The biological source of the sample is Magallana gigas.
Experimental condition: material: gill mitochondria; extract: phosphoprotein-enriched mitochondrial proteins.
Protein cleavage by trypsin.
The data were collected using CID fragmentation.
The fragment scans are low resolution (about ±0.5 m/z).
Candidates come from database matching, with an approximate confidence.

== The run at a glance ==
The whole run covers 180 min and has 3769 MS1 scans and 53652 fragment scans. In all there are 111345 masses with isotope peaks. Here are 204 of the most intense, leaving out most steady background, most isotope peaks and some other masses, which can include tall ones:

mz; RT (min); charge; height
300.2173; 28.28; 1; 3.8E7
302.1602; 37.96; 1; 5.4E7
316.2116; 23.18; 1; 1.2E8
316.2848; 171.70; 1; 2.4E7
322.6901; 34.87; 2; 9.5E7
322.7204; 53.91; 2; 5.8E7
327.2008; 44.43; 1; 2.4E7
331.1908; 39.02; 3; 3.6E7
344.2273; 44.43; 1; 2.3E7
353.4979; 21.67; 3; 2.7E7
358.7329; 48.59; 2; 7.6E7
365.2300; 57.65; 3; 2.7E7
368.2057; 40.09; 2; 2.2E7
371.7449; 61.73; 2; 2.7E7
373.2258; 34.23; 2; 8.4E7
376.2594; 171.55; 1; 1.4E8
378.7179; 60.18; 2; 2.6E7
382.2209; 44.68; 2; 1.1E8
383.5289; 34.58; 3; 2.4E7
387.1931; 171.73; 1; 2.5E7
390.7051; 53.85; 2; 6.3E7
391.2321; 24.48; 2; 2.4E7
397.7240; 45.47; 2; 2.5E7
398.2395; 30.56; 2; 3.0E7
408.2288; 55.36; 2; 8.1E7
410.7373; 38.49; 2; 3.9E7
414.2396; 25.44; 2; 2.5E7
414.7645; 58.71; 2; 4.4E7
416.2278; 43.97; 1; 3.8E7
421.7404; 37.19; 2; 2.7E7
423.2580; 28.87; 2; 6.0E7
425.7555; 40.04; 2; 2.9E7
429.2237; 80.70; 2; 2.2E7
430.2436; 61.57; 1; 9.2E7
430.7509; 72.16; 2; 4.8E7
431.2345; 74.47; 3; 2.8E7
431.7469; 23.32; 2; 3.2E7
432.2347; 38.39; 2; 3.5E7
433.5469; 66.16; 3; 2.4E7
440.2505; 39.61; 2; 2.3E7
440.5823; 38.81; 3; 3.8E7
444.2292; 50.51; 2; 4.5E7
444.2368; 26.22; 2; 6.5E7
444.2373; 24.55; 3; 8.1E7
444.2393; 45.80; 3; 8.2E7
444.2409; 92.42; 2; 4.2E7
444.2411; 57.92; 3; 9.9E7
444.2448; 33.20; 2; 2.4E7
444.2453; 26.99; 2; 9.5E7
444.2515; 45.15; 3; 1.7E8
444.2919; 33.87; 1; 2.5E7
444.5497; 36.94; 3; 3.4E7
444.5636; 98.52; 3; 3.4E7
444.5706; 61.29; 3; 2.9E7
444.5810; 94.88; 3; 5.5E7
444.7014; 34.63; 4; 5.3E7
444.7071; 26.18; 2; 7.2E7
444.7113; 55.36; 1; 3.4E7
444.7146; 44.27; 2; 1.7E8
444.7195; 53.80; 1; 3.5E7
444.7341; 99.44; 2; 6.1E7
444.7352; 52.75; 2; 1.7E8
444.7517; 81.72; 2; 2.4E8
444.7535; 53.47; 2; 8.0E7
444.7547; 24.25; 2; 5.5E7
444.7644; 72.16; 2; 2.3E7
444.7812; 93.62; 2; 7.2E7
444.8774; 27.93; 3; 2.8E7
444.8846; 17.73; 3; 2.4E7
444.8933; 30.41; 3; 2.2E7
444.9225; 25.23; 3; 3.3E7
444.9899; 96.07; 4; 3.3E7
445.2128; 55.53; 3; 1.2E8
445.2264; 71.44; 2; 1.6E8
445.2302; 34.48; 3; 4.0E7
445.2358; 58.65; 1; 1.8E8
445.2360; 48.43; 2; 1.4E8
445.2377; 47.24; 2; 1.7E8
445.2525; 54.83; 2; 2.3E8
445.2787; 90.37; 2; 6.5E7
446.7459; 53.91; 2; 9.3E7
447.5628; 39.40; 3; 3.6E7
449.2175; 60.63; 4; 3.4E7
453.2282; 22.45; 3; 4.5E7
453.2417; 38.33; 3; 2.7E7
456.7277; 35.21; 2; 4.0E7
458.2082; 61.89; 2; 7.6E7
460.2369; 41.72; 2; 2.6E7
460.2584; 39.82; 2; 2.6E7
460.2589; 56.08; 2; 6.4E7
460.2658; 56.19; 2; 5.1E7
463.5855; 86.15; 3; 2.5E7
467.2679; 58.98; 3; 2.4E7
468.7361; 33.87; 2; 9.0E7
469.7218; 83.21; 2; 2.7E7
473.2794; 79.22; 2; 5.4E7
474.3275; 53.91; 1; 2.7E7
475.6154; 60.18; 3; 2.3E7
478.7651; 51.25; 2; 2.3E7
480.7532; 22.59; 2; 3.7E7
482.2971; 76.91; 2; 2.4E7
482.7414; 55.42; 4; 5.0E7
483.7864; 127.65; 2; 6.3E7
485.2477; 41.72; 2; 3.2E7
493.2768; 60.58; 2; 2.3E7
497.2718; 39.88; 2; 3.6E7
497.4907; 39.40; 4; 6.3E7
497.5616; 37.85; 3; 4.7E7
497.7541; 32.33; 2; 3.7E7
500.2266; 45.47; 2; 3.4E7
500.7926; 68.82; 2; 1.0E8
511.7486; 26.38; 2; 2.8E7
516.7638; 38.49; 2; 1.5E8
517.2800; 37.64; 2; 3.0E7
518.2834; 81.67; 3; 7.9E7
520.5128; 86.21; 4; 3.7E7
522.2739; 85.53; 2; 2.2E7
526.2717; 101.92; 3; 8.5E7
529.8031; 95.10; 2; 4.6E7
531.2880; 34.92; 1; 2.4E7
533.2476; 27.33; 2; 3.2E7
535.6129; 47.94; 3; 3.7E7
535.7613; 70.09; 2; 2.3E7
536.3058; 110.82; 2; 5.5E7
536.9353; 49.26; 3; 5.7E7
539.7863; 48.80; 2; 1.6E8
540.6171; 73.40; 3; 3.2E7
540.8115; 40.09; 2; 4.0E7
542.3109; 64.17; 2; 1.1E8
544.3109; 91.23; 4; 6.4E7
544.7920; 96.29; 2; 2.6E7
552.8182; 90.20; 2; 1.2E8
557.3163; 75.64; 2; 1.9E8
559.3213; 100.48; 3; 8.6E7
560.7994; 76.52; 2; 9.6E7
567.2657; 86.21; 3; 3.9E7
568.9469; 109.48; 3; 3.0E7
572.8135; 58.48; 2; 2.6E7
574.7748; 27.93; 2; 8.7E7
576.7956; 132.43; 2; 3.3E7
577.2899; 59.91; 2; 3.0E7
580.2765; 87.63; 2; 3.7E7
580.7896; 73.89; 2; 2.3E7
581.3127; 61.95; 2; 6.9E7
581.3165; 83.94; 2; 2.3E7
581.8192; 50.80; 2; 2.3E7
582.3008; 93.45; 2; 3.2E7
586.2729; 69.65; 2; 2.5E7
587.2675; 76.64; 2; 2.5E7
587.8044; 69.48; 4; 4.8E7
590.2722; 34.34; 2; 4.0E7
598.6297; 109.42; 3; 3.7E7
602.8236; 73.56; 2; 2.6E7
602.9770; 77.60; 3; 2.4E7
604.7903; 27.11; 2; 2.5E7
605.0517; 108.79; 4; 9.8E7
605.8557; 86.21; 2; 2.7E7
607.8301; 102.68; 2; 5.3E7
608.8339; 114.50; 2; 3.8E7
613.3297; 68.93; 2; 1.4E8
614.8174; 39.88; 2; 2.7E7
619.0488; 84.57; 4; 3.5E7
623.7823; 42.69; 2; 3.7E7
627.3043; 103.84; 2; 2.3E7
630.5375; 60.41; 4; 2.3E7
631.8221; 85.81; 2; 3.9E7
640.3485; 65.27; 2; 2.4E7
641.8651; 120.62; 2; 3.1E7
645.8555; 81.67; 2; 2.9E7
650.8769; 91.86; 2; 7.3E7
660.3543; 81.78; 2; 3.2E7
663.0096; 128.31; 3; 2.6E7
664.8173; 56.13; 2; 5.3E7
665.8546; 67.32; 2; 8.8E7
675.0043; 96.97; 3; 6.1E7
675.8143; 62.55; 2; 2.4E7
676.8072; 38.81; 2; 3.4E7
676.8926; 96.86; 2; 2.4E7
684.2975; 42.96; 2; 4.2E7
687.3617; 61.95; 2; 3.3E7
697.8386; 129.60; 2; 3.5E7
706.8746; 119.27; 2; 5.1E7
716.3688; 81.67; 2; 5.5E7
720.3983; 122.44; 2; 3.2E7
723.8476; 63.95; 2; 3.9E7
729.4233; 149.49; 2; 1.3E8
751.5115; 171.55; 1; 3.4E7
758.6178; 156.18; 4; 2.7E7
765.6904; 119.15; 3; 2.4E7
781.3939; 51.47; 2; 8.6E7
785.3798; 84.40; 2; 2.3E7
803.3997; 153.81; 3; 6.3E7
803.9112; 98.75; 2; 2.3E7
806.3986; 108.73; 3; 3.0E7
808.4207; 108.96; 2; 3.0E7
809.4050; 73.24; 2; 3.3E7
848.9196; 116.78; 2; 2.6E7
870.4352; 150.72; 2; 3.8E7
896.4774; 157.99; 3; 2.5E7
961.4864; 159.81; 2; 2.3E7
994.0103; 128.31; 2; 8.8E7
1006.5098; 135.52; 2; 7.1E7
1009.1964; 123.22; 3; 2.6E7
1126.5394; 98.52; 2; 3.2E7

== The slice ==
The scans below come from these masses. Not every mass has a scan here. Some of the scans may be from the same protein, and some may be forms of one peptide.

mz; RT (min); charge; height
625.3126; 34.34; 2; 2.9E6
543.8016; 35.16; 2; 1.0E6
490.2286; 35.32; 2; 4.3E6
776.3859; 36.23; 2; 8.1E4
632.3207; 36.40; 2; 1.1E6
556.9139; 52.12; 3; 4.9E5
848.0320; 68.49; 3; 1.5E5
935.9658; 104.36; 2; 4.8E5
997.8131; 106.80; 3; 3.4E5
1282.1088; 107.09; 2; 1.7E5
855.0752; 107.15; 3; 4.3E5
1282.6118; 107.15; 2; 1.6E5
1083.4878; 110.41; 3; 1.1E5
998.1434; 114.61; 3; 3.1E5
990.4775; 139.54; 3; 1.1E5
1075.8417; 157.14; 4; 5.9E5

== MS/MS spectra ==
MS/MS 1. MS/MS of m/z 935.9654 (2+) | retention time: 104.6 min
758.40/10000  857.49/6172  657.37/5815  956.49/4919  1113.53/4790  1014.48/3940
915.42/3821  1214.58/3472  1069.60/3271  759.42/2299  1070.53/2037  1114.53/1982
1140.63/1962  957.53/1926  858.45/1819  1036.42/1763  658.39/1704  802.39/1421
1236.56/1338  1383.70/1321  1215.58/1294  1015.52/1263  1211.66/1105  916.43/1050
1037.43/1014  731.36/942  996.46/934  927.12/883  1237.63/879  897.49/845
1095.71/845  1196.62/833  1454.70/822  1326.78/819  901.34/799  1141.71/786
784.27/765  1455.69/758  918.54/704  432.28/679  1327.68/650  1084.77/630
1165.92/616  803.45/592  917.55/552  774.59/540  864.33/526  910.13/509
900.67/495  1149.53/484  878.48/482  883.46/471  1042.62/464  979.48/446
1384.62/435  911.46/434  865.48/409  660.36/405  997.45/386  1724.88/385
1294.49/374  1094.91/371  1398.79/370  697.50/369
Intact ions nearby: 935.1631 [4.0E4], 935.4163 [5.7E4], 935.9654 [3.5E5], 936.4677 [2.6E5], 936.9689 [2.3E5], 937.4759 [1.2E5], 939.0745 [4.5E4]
What each peak is: none made
Candidate peptides: unknown

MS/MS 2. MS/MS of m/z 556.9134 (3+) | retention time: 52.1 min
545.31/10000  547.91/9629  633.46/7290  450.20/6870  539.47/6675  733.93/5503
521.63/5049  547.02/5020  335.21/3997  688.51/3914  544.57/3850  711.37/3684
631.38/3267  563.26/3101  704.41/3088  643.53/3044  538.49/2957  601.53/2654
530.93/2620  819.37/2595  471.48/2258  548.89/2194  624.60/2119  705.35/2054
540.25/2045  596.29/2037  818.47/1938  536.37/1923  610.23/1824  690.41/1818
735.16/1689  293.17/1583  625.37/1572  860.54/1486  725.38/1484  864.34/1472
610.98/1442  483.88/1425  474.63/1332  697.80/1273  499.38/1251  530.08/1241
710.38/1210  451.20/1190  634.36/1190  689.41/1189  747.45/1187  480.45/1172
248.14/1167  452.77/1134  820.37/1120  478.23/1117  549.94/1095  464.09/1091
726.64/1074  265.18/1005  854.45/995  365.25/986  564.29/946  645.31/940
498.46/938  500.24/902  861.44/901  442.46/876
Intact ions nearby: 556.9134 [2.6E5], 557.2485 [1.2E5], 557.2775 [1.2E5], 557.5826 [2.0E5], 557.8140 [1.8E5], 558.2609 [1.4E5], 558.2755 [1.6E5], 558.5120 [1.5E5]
What each peak is:
335.21  y2
450.20  y3
451.20  y3 isotope
480.45  b9^2
563.26  y4
564.29  y4 isotope
610.23  b11^2
633.46  y10^2
690.41  y11^2
710.38  y5
733.93  y12^2
Candidate peptides:
1. SDSNPTDKNFIDC(+57.02)R, probability 99%
From: Methyltransferase FkbM domain-containing protein (A0A8W8JT30, Magallana gigas)

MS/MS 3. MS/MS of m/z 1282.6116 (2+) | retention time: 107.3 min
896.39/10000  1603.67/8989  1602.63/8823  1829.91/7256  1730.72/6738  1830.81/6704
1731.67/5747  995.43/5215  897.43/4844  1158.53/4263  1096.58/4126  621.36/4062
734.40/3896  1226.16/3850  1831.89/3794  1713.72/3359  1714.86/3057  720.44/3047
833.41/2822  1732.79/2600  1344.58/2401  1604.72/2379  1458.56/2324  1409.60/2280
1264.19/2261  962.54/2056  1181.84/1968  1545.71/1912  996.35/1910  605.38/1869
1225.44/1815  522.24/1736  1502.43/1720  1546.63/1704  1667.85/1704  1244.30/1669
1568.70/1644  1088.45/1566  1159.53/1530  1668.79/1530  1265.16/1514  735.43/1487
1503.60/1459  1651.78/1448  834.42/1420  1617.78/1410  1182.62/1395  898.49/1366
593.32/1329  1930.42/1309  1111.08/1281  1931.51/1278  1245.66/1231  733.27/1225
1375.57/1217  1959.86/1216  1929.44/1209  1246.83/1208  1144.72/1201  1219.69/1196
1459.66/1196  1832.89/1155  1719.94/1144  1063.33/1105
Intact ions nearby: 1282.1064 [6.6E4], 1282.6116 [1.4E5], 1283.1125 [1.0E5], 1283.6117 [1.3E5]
What each peak is:
605.38  y5
733.27  y6
734.40  b7
735.43  b7 isotope
833.41  b8
834.42  b8 isotope
896.39  y7
897.43  y7 isotope
995.43  y8
996.35  y8 isotope
1088.45  b11-NH3
1158.53  y9
1159.53  y9 isotope
1219.69  b12
1225.44  y22^2
1344.58  y11
1458.56  y12
1459.66  y12 isotope
1545.71  y13
1546.63  y13 isotope
1568.70  b15
1602.63  y14
1603.67  y14 isotope
1667.85  b16
1668.79  b16 isotope
1713.72  y15-NH3
1714.86  y15-NH3 isotope
1730.72  y15
1731.67  y15 isotope
1829.91  y16
Candidate peptides:
1. IPFGGYVVQGSNGEYVYQTAEER at M+1, probability 90%
2. IPFGGYVVQGSN(+0.98)GEYVYQTAEER, probability 5%
Deamidation and a 13C precursor both add about 1 Da.
From: 4-hydroxy-2-oxoglutarate aldolase, mitochondrial (A0A8W8J396, Magallana gigas)

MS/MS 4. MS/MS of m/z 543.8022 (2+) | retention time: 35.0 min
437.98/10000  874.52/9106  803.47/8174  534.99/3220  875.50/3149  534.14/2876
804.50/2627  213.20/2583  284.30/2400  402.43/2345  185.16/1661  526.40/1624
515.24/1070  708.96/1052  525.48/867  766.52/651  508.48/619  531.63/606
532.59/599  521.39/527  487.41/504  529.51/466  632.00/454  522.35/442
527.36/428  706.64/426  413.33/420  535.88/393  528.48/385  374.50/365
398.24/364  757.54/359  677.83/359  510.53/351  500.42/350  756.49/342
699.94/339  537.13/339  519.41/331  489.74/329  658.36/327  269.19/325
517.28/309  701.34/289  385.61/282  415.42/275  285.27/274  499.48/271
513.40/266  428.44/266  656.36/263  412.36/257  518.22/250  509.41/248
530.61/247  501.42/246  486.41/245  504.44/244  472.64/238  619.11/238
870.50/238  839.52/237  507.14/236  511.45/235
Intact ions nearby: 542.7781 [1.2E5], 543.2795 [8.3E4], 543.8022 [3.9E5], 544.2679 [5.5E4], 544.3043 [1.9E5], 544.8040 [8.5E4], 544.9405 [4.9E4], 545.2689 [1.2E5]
What each peak is:
185.16  a2
213.20  b2
284.30  b3
402.43  y7^2
437.98  y8^2
521.39  y4
534.99  precursor-H2O^2
803.47  y7
804.50  y7 isotope
839.52  b8
874.52  y8
875.50  y8 isotope
Candidate peptides:
1. IVAPNAC(+71.04)VTK, probability 70%
2. something unlisted, probability 30%
From: 4-hydroxy-2-oxoglutarate aldolase, mitochondrial (A0A8W8J396, Magallana gigas), if the peptide is right

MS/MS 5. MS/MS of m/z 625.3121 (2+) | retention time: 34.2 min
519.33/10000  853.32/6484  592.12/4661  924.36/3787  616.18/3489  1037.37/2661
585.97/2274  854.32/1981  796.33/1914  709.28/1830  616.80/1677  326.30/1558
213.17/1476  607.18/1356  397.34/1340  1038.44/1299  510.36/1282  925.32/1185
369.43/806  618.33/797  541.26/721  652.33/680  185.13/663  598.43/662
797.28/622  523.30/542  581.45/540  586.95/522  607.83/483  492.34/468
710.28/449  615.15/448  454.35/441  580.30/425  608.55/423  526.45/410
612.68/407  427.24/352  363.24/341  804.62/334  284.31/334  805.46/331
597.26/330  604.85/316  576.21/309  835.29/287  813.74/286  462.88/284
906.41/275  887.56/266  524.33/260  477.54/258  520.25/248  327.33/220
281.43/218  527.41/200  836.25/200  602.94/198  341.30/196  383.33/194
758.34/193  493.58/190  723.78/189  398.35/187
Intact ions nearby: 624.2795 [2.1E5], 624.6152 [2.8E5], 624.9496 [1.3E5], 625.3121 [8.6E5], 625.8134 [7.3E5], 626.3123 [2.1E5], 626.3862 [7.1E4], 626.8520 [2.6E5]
What each peak is:
185.13  a2
213.17  b2
326.30  b3
363.24  y3
369.43  a4
397.34  b4
398.35  b4 isotope
427.24  y8^2
454.35  b5
462.88  y9^2
492.34  y4
510.36  y10-H2O^2
519.33  y10^2
523.30  b6-H2O
541.26  b6
580.30  b7-H2O
598.43  b7
616.18  precursor-H2O^2
652.33  y5
709.28  y6
710.28  y6 isotope
758.34  b8
796.33  y7
797.28  y7 isotope
835.29  y8-H2O
853.32  y8
854.32  y8 isotope
887.56  b9
906.41  y9-H2O
924.36  y9
925.32  y9 isotope
1037.37  y10
1038.44  y10 isotope
Candidate peptides:
1. VILAGSGC(+57.02)ESTR, probability 99%
From: 4-hydroxy-2-oxoglutarate aldolase, mitochondrial (A0A8W8J396, Magallana gigas)

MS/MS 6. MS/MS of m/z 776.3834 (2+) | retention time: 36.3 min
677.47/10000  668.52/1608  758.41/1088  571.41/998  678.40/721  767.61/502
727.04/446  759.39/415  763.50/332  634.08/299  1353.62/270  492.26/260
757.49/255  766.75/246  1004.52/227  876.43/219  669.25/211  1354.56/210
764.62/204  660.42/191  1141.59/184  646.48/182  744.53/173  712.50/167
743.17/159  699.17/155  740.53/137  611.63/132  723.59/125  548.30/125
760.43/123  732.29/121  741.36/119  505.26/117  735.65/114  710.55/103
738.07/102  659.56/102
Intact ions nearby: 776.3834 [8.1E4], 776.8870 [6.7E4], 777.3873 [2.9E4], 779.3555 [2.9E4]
What each peak is:
505.26  y4
548.30  b5
571.41  y9^2
668.52  y11-H2O^2
677.47  y11^2
727.04  y12^2
763.50  y6
764.62  y6 isotope
767.61  precursor-H2O^2
876.43  y7
1004.52  y8
1353.62  y11
1354.56  y11 isotope
Candidate peptides:
1. VVPDHQLEEETQK, probability 99%
From: Enoyl-CoA hydratase domain-containing protein 3, mitochondrial (CGI_10011371, K1RYF2, Magallana gigas)

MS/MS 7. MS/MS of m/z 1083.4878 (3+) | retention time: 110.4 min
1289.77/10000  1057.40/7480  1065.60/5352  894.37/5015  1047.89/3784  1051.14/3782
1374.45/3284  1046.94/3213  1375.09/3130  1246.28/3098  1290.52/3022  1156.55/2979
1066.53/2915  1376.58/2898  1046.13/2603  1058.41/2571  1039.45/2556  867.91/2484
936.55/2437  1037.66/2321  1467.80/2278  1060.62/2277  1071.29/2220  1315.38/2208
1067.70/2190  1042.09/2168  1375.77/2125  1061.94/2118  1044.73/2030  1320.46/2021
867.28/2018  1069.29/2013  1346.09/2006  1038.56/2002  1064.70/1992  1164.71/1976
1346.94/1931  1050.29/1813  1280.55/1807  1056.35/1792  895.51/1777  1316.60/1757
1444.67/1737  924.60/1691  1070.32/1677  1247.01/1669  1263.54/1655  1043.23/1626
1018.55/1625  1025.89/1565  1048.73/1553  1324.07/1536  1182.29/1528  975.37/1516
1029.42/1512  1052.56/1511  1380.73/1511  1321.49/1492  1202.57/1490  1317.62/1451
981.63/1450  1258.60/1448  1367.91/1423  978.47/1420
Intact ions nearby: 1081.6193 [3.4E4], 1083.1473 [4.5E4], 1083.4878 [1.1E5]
What each peak is:
894.37  y8
895.51  y8 isotope
936.55  b17^2
1039.45  y9-H2O
1046.94  b19^2
1057.40  y9
1058.41  y9 isotope
1156.55  y10
1164.71  y20^2
1246.28  y21^2
1258.60  b12-H2O
1263.54  b23^2
1289.77  y22^2
1346.09  y23^2
1374.45  y24^2
1376.58  y12
1444.67  b26^2
1467.80  y26^2
Candidate peptides:
1. ALEDAGISYDQIQHAC(+57.02)VGYVYGDTTC(+57.02)GQR at M+1, probability 90%
From: Sterol carrier protein 2 (A0A8W8JTL7, Magallana gigas)

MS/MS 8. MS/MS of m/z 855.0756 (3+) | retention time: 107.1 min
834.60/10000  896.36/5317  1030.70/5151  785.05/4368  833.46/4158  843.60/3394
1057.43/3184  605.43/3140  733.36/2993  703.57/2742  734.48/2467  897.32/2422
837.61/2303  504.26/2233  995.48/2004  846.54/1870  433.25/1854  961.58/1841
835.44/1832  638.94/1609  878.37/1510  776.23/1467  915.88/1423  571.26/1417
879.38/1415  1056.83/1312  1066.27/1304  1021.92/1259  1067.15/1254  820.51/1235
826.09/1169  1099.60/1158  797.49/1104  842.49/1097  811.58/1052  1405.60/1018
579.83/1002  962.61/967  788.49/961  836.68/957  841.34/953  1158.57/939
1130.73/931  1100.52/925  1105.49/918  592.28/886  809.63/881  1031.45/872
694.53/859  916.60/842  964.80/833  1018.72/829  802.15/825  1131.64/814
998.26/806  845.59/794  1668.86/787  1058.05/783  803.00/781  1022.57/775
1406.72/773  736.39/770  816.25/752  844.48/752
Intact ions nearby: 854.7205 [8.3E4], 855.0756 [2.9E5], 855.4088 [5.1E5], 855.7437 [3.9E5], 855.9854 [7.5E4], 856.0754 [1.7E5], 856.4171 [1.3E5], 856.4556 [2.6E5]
What each peak is:
433.25  y3
504.26  y4
579.83  y9^2
605.43  y5
638.94  b13^2
694.53  b14-H2O^2
703.57  b14^2
733.36  y6
785.05  b15^2
802.15  y14^2
833.46  b8
834.60  b16^2
878.37  y7-H2O
896.36  y7
897.32  y7 isotope
915.88  b17^2 or y16^2
961.58  b9
962.61  b9 isotope
995.48  y8
1030.70  b19^2
1066.27  b20^2 or y19-H2O^2
1105.49  b11
1130.73  b21^2
1158.57  y9
1405.60  b14
1406.72  b14 isotope
Candidate peptides:
1. IPFGGYVVQGSNGEYVYQTAEER, probability 99%
From: 4-hydroxy-2-oxoglutarate aldolase, mitochondrial (A0A8W8J396, Magallana gigas)

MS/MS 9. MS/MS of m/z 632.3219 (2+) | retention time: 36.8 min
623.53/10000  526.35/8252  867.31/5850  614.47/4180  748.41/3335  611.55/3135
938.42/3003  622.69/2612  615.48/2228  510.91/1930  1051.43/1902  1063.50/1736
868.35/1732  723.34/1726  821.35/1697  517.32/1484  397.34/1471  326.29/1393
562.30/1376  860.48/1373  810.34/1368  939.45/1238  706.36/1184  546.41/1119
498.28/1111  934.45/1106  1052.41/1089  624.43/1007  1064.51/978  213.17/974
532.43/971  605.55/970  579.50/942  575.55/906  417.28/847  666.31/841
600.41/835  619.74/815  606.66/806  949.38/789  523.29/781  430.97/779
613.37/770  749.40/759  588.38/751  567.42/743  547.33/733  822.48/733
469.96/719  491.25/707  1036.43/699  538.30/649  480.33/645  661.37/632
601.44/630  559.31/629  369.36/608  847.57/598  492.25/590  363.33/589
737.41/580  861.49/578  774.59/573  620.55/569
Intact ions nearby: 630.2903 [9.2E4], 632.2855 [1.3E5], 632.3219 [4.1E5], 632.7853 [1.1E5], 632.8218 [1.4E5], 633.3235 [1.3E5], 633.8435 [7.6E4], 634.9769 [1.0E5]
Relative to scan 5, the neutral mass is about 14.02 Da heavier. Shared peaks include that scan's b2, b3, b4, y3 and y4. Shifted by that mass: that scan's y5 to 666.31, y6 to 723.34, y7 to 810.34, y8 to 867.31, y9 to 938.42.
What each peak is:
213.17  b2
326.29  b3
363.33  y3
369.36  a4
397.34  b4
469.96  y9^2
492.25  y4
523.29  b6-H2O
526.35  y10^2
623.53  precursor-H2O^2
666.31  y5
723.34  y6
810.34  y7
867.31  y8
868.35  y8 isotope
938.42  y9
939.45  y9 isotope
1051.43  y10
1052.41  y10 isotope
Candidate peptides:
1. VILAGSGC(+71.04)ESTR, probability 90%
From: 4-hydroxy-2-oxoglutarate aldolase, mitochondrial (A0A8W8J396, Magallana gigas)

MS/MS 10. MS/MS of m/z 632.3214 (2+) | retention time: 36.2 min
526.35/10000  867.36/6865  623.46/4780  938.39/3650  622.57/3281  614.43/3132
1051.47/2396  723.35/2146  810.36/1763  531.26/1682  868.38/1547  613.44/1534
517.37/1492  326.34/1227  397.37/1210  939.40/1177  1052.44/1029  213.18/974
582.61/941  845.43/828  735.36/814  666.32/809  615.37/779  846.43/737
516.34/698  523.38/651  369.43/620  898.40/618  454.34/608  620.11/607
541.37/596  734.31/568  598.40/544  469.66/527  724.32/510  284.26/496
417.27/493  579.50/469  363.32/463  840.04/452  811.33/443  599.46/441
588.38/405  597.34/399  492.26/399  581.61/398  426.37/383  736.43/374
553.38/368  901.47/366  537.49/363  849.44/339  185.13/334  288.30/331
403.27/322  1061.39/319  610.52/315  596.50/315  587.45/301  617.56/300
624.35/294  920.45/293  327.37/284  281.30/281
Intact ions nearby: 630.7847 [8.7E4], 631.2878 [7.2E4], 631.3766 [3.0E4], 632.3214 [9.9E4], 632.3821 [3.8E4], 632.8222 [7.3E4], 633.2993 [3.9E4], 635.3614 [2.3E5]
The same precursor as scan 9. Shared peaks include scan 9's y4, y5, y6, y7, y8, y9, y10 and y10^2.
What each peak is:
185.13  a2
213.18  b2
326.34  b3
363.32  y3
397.37  b4
426.37  a5
454.34  b5
492.26  y4
517.37  y10-H2O^2
523.38  b6-H2O
526.35  y10^2
541.37  b6
598.40  b7
623.46  precursor-H2O^2
666.32  y5
723.35  y6
724.32  y6 isotope
810.36  y7
811.33  y7 isotope
849.44  y8-H2O
867.36  y8
868.38  y8 isotope
901.47  b9
920.45  y9-H2O
938.39  y9
939.40  y9 isotope
1051.47  y10
1052.44  y10 isotope
Candidate peptides:
1. VILAGSGC(+71.04)ESTR, probability 90%
From: 4-hydroxy-2-oxoglutarate aldolase, mitochondrial (A0A8W8J396, Magallana gigas)

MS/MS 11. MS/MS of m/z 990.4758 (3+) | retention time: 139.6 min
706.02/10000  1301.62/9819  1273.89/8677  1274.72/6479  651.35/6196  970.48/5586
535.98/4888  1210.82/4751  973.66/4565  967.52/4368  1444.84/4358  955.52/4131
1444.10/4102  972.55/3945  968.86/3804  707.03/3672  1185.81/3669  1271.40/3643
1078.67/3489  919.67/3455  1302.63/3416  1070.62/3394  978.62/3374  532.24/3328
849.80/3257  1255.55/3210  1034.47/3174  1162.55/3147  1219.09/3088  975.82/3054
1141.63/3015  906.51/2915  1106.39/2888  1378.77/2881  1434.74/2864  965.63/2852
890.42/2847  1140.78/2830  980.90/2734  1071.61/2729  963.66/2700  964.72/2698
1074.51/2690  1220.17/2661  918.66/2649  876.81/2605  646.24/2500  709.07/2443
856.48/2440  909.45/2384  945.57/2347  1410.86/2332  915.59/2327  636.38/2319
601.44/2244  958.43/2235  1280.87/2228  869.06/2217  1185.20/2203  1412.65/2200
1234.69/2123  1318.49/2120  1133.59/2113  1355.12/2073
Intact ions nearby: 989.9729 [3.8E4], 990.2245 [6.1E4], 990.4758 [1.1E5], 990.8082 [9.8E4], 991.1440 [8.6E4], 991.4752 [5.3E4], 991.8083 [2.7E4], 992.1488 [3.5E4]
What each peak is: none made
Candidate peptides: not identified

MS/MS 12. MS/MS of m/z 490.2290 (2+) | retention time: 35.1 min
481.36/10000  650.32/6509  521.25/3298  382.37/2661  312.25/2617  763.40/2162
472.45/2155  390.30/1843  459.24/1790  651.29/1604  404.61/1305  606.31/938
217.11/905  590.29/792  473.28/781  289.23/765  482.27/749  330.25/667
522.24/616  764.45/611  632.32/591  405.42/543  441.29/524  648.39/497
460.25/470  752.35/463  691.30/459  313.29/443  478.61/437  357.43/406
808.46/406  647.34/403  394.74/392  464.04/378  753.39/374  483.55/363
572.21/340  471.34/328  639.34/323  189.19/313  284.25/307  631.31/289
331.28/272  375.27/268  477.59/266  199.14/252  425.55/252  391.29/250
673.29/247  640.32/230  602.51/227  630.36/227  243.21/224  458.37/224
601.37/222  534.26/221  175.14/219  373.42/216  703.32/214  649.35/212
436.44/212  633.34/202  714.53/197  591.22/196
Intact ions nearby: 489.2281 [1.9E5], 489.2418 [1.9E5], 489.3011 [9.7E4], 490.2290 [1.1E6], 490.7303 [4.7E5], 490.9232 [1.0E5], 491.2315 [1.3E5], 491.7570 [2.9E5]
What each peak is:
175.14  y1
189.19  a2
199.14  b2-H2O
217.11  b2
289.23  y2
312.25  b3-H2O
330.25  b3
382.37  y6^2
390.30  y3
391.29  y3 isotope
441.29  b4-H2O
459.24  b4
460.25  b4 isotope
481.36  precursor-H2O^2
521.25  y4
522.24  y4 isotope
572.21  b5-H2O
590.29  b5
591.22  b5 isotope
632.32  y5-H2O
650.32  y5
651.29  y5 isotope
673.29  b6-H2O
691.30  b6
763.40  y6
764.45  y6 isotope
Candidate peptides:
1. DTIEMTNR, probability 99%
From: 4-hydroxy-2-oxoglutarate aldolase, mitochondrial (A0A8W8J396, Magallana gigas)

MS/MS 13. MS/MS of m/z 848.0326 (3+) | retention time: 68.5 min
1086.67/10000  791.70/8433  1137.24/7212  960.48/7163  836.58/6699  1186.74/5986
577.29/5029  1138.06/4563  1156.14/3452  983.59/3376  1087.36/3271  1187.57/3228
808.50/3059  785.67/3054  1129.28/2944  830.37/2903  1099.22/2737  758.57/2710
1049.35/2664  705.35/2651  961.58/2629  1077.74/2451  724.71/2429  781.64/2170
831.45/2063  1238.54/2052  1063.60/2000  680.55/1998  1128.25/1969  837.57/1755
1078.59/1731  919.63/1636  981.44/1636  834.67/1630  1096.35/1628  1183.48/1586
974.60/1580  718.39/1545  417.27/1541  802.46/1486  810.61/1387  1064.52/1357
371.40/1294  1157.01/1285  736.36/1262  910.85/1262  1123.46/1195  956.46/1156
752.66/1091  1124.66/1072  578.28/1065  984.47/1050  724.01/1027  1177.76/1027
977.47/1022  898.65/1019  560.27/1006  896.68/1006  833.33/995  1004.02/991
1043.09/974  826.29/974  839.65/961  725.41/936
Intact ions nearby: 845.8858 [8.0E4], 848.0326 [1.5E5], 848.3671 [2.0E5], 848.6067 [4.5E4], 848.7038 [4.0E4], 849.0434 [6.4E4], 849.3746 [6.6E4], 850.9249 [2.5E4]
What each peak is:
371.40  b4
417.27  y4
560.27  y5-NH3
577.29  y5
578.28  y5 isotope
680.55  b12^2
705.35  y6
724.01  b13^2
758.57  y19^3
781.64  b14^2
791.70  y20^3
802.46  y13^2
919.63  b16^2
956.46  y16^2
974.60  b17-H2O^2
981.44  y8
983.59  b17^2
1063.60  b18^2
1086.67  y18^2
1096.35  y9
1099.22  b19^2
1137.24  y19^2
1156.14  b20^2
1183.48  y10
1186.74  y20^2
Candidate peptides:
1. AVVTPYHNGPC(+57.02)YSDEFQC(+57.02)ANGR, probability 99%
From: CUB domain-containing protein (A0A8W8K1G7, Magallana gigas)

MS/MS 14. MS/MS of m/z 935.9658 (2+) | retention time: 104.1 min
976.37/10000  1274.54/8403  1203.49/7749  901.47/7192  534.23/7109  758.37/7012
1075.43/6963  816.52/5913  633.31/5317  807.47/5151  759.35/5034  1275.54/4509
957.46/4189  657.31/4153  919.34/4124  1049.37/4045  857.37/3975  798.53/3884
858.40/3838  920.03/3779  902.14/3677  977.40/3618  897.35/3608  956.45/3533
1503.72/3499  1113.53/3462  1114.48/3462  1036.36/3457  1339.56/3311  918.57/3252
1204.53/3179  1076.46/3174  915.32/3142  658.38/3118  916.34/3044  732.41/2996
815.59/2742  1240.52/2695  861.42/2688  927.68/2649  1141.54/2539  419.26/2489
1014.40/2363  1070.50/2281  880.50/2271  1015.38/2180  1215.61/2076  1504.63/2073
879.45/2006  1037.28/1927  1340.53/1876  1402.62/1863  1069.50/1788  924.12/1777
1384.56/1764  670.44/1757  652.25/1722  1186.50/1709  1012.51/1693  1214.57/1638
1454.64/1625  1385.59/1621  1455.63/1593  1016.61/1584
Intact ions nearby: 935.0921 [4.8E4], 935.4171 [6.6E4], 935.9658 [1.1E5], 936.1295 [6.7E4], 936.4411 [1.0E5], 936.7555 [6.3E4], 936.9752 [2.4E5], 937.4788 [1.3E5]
What each peak is: none made
Candidate peptides: unidentified

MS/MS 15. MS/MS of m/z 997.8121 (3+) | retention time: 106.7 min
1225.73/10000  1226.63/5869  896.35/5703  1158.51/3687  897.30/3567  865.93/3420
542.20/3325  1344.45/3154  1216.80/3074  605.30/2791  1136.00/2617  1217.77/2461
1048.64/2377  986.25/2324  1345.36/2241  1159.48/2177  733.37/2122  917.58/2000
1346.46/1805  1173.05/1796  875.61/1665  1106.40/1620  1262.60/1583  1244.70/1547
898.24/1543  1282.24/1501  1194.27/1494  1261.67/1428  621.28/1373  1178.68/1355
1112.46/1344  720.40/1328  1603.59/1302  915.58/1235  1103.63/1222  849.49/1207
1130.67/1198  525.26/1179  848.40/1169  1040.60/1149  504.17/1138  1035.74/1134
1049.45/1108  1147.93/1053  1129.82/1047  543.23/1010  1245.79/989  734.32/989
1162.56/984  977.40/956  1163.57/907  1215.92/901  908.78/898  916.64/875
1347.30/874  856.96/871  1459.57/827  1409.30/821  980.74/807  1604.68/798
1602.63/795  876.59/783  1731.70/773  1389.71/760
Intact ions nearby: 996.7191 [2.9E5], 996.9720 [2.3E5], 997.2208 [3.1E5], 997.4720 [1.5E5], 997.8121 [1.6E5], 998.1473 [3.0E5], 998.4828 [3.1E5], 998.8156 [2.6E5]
Relative to scan 8, the neutral mass is about 428.21 Da heavier. Shared peaks include that scan's y4, y5, y6, y7 and y9. Moved by the same mass, divided by the ion's charge: scan 8's b8 to 1261.67 (b11 here), b9 to 1389.71 (b12 here), b14^2 to 917.58 (b17^2 here), b16^2 to 1048.64 (b19^2 here).
What each peak is:
504.17  y4
525.26  b4-NH3
542.20  b4
543.23  b4 isotope
605.30  y5
621.28  b5-H2O
733.37  y6
734.32  y6 isotope
856.96  y15-H2O^2
865.93  y15^2
896.35  y7
897.30  y7 isotope
915.58  y16^2
917.58  b17^2
977.40  y8-H2O
1048.64  b19^2
1103.63  y20^2
1158.51  y9
1159.48  y9 isotope
1162.56  b10
1163.57  b10 isotope
1194.27  b21^2
1216.80  y22-H2O^2
1225.73  y22^2
1244.70  b22^2 or b11-NH3
1261.67  b11
1282.24  y23^2
1344.45  y11
1345.36  y11 isotope
1389.71  b12
1409.30  b25^2
1602.63  y14
Candidate peptides:
1. WNKIPFGGYVVQGSNGEYVYQTAEER, probability 99%
From: 4-hydroxy-2-oxoglutarate aldolase, mitochondrial (A0A8W8J396, Magallana gigas)

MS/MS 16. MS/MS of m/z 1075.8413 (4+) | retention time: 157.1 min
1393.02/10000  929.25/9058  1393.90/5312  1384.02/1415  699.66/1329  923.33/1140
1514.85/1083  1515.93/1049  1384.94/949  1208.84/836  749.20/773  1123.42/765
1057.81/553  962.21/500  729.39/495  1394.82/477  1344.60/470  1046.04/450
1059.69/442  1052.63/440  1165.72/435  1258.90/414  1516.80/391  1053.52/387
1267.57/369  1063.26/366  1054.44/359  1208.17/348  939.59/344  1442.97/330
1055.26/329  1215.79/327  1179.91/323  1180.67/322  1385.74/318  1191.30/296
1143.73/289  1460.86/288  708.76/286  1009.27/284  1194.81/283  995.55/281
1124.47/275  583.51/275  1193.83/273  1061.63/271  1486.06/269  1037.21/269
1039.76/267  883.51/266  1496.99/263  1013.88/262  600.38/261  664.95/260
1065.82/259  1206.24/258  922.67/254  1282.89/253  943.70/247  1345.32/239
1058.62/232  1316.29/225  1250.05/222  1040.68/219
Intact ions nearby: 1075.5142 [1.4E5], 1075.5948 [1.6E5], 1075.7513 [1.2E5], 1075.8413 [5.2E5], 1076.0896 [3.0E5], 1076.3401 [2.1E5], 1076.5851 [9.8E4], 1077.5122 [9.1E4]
What each peak is:
699.66  b13-H2O^2
729.39  b7
923.33  y26-NH3^3 or y26-H2O^3
929.25  y26^3
939.59  b9
1052.63  b10
1165.72  b11
1179.91  y21^2
1208.17  y22^2
1258.90  y23^2
1384.02  y26-H2O^2
1393.02  y26^2
1486.06  y28^2
1514.85  b14
1515.93  b14 isotope
Candidate peptides:
1. VADDSKIPILLYSVPGNTGIDLDPEVIIVLSC(+57.02)HPNIIGLK at M+2, probability 75%
2. VADDSKIPILLYSVPGN(+0.98)TGIDLDPEVIIVLSC(+57.02)HPNIIGLK at M+1, probability 10%
3. something unlisted, probability 15%
Deamidation and a 13C precursor both add about 1 Da.
From: 4-hydroxy-2-oxoglutarate aldolase, mitochondrial (A0A8W8J396, Magallana gigas)

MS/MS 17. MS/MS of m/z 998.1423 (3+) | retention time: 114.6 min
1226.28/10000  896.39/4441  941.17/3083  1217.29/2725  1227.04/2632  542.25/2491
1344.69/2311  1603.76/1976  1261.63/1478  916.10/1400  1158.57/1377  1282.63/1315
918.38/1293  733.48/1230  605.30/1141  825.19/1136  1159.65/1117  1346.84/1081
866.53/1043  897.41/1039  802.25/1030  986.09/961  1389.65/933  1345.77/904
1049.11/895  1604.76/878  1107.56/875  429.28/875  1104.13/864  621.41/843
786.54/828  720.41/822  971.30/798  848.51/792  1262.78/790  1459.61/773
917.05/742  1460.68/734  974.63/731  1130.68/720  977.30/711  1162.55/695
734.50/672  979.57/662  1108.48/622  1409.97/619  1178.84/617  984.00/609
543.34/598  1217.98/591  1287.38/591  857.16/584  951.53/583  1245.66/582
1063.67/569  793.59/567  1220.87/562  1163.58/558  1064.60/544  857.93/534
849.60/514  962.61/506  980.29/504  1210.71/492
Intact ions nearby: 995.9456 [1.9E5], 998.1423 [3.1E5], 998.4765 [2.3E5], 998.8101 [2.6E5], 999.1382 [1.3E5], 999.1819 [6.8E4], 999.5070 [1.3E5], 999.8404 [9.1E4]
Relative to scan 15, this peptide measures about 0.99 Da heavier. Recurring here: that scan's b12, b19^2, y5, y6, y7, y9, y11 and y23^2.
What each peak is:
429.28  b3
542.25  b4
543.34  b4 isotope
605.30  y5
621.41  b5-H2O
733.48  y6
734.50  y6 isotope
786.54  b6
802.25  y14^2
825.19  b15^2
866.53  y15^2
896.39  y7
897.41  y7 isotope
916.10  y16^2
918.38  b17^2
1049.11  b19^2
1063.67  b9
1104.13  y20^2
1130.68  b20^2
1158.57  y9
1159.65  y9 isotope
1162.55  b10
1163.58  b10 isotope
1217.29  y22-H2O^2
1226.28  y22^2
1261.63  b11
1262.78  b11 isotope
1282.63  y23^2
1344.69  y11
1345.77  y11 isotope
1346.84  y24^2
1389.65  b12
1409.97  b25^2
1459.61  y12
1460.68  y12 isotope
1603.76  y14
1604.76  y14 isotope
Candidate peptides:
1. WNKIPFGGYVVQGSN(+0.98)GEYVYQTAEER, probability 95%
From: 4-hydroxy-2-oxoglutarate aldolase, mitochondrial (A0A8W8J396, Magallana gigas)

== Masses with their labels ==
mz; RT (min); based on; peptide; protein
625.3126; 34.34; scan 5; VILAGSGC(+57.02)ESTR; 4-hydroxy-2-oxoglutarate aldolase, mitochondrial (A0A8W8J396)
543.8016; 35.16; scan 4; IVAPNAC(+71.04)VTK (uncertain); 4-hydroxy-2-oxoglutarate aldolase, mitochondrial (A0A8W8J396), if the peptide is right
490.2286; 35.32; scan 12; DTIEMTNR; 4-hydroxy-2-oxoglutarate aldolase, mitochondrial (A0A8W8J396)
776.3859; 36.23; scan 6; VVPDHQLEEETQK; Enoyl-CoA hydratase domain-containing protein 3, mitochondrial (K1RYF2)
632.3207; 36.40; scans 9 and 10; VILAGSGC(+71.04)ESTR; 4-hydroxy-2-oxoglutarate aldolase, mitochondrial (A0A8W8J396)
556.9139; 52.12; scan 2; SDSNPTDKNFIDC(+57.02)R; Methyltransferase FkbM domain-containing protein (A0A8W8JT30)
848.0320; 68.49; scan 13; AVVTPYHNGPC(+57.02)YSDEFQC(+57.02)ANGR; CUB domain-containing protein (A0A8W8K1G7)
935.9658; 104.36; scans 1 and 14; no label; -
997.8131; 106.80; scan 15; WNKIPFGGYVVQGSNGEYVYQTAEER; 4-hydroxy-2-oxoglutarate aldolase, mitochondrial (A0A8W8J396)
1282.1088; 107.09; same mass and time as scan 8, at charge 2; IPFGGYVVQGSNGEYVYQTAEER; 4-hydroxy-2-oxoglutarate aldolase, mitochondrial (A0A8W8J396)
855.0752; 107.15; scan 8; IPFGGYVVQGSNGEYVYQTAEER; 4-hydroxy-2-oxoglutarate aldolase, mitochondrial (A0A8W8J396)
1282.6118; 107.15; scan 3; IPFGGYVVQGSNGEYVYQTAEER at M+1; 4-hydroxy-2-oxoglutarate aldolase, mitochondrial (A0A8W8J396)
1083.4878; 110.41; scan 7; ALEDAGISYDQIQHAC(+57.02)VGYVYGDTTC(+57.02)GQR at M+1; Sterol carrier protein 2 (A0A8W8JTL7)
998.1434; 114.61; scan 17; WNKIPFGGYVVQGSN(+0.98)GEYVYQTAEER; 4-hydroxy-2-oxoglutarate aldolase, mitochondrial (A0A8W8J396)
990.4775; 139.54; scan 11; no label; -
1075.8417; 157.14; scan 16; VADDSKIPILLYSVPGNTGIDLDPEVIIVLSC(+57.02)HPNIIGLK at M+2 (uncertain); 4-hydroxy-2-oxoglutarate aldolase, mitochondrial (A0A8W8J396)

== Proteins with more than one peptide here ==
- Scans 3, 5, 8, 9, 10, 12, 15, 16 and 17: 5 peptides of 4-hydroxy-2-oxoglutarate aldolase, mitochondrial (A0A8W8J396, Magallana gigas). These scans cover residues 75-100, 116-135 and 168-207 of its 339 residues. Scan 4 may belong here too.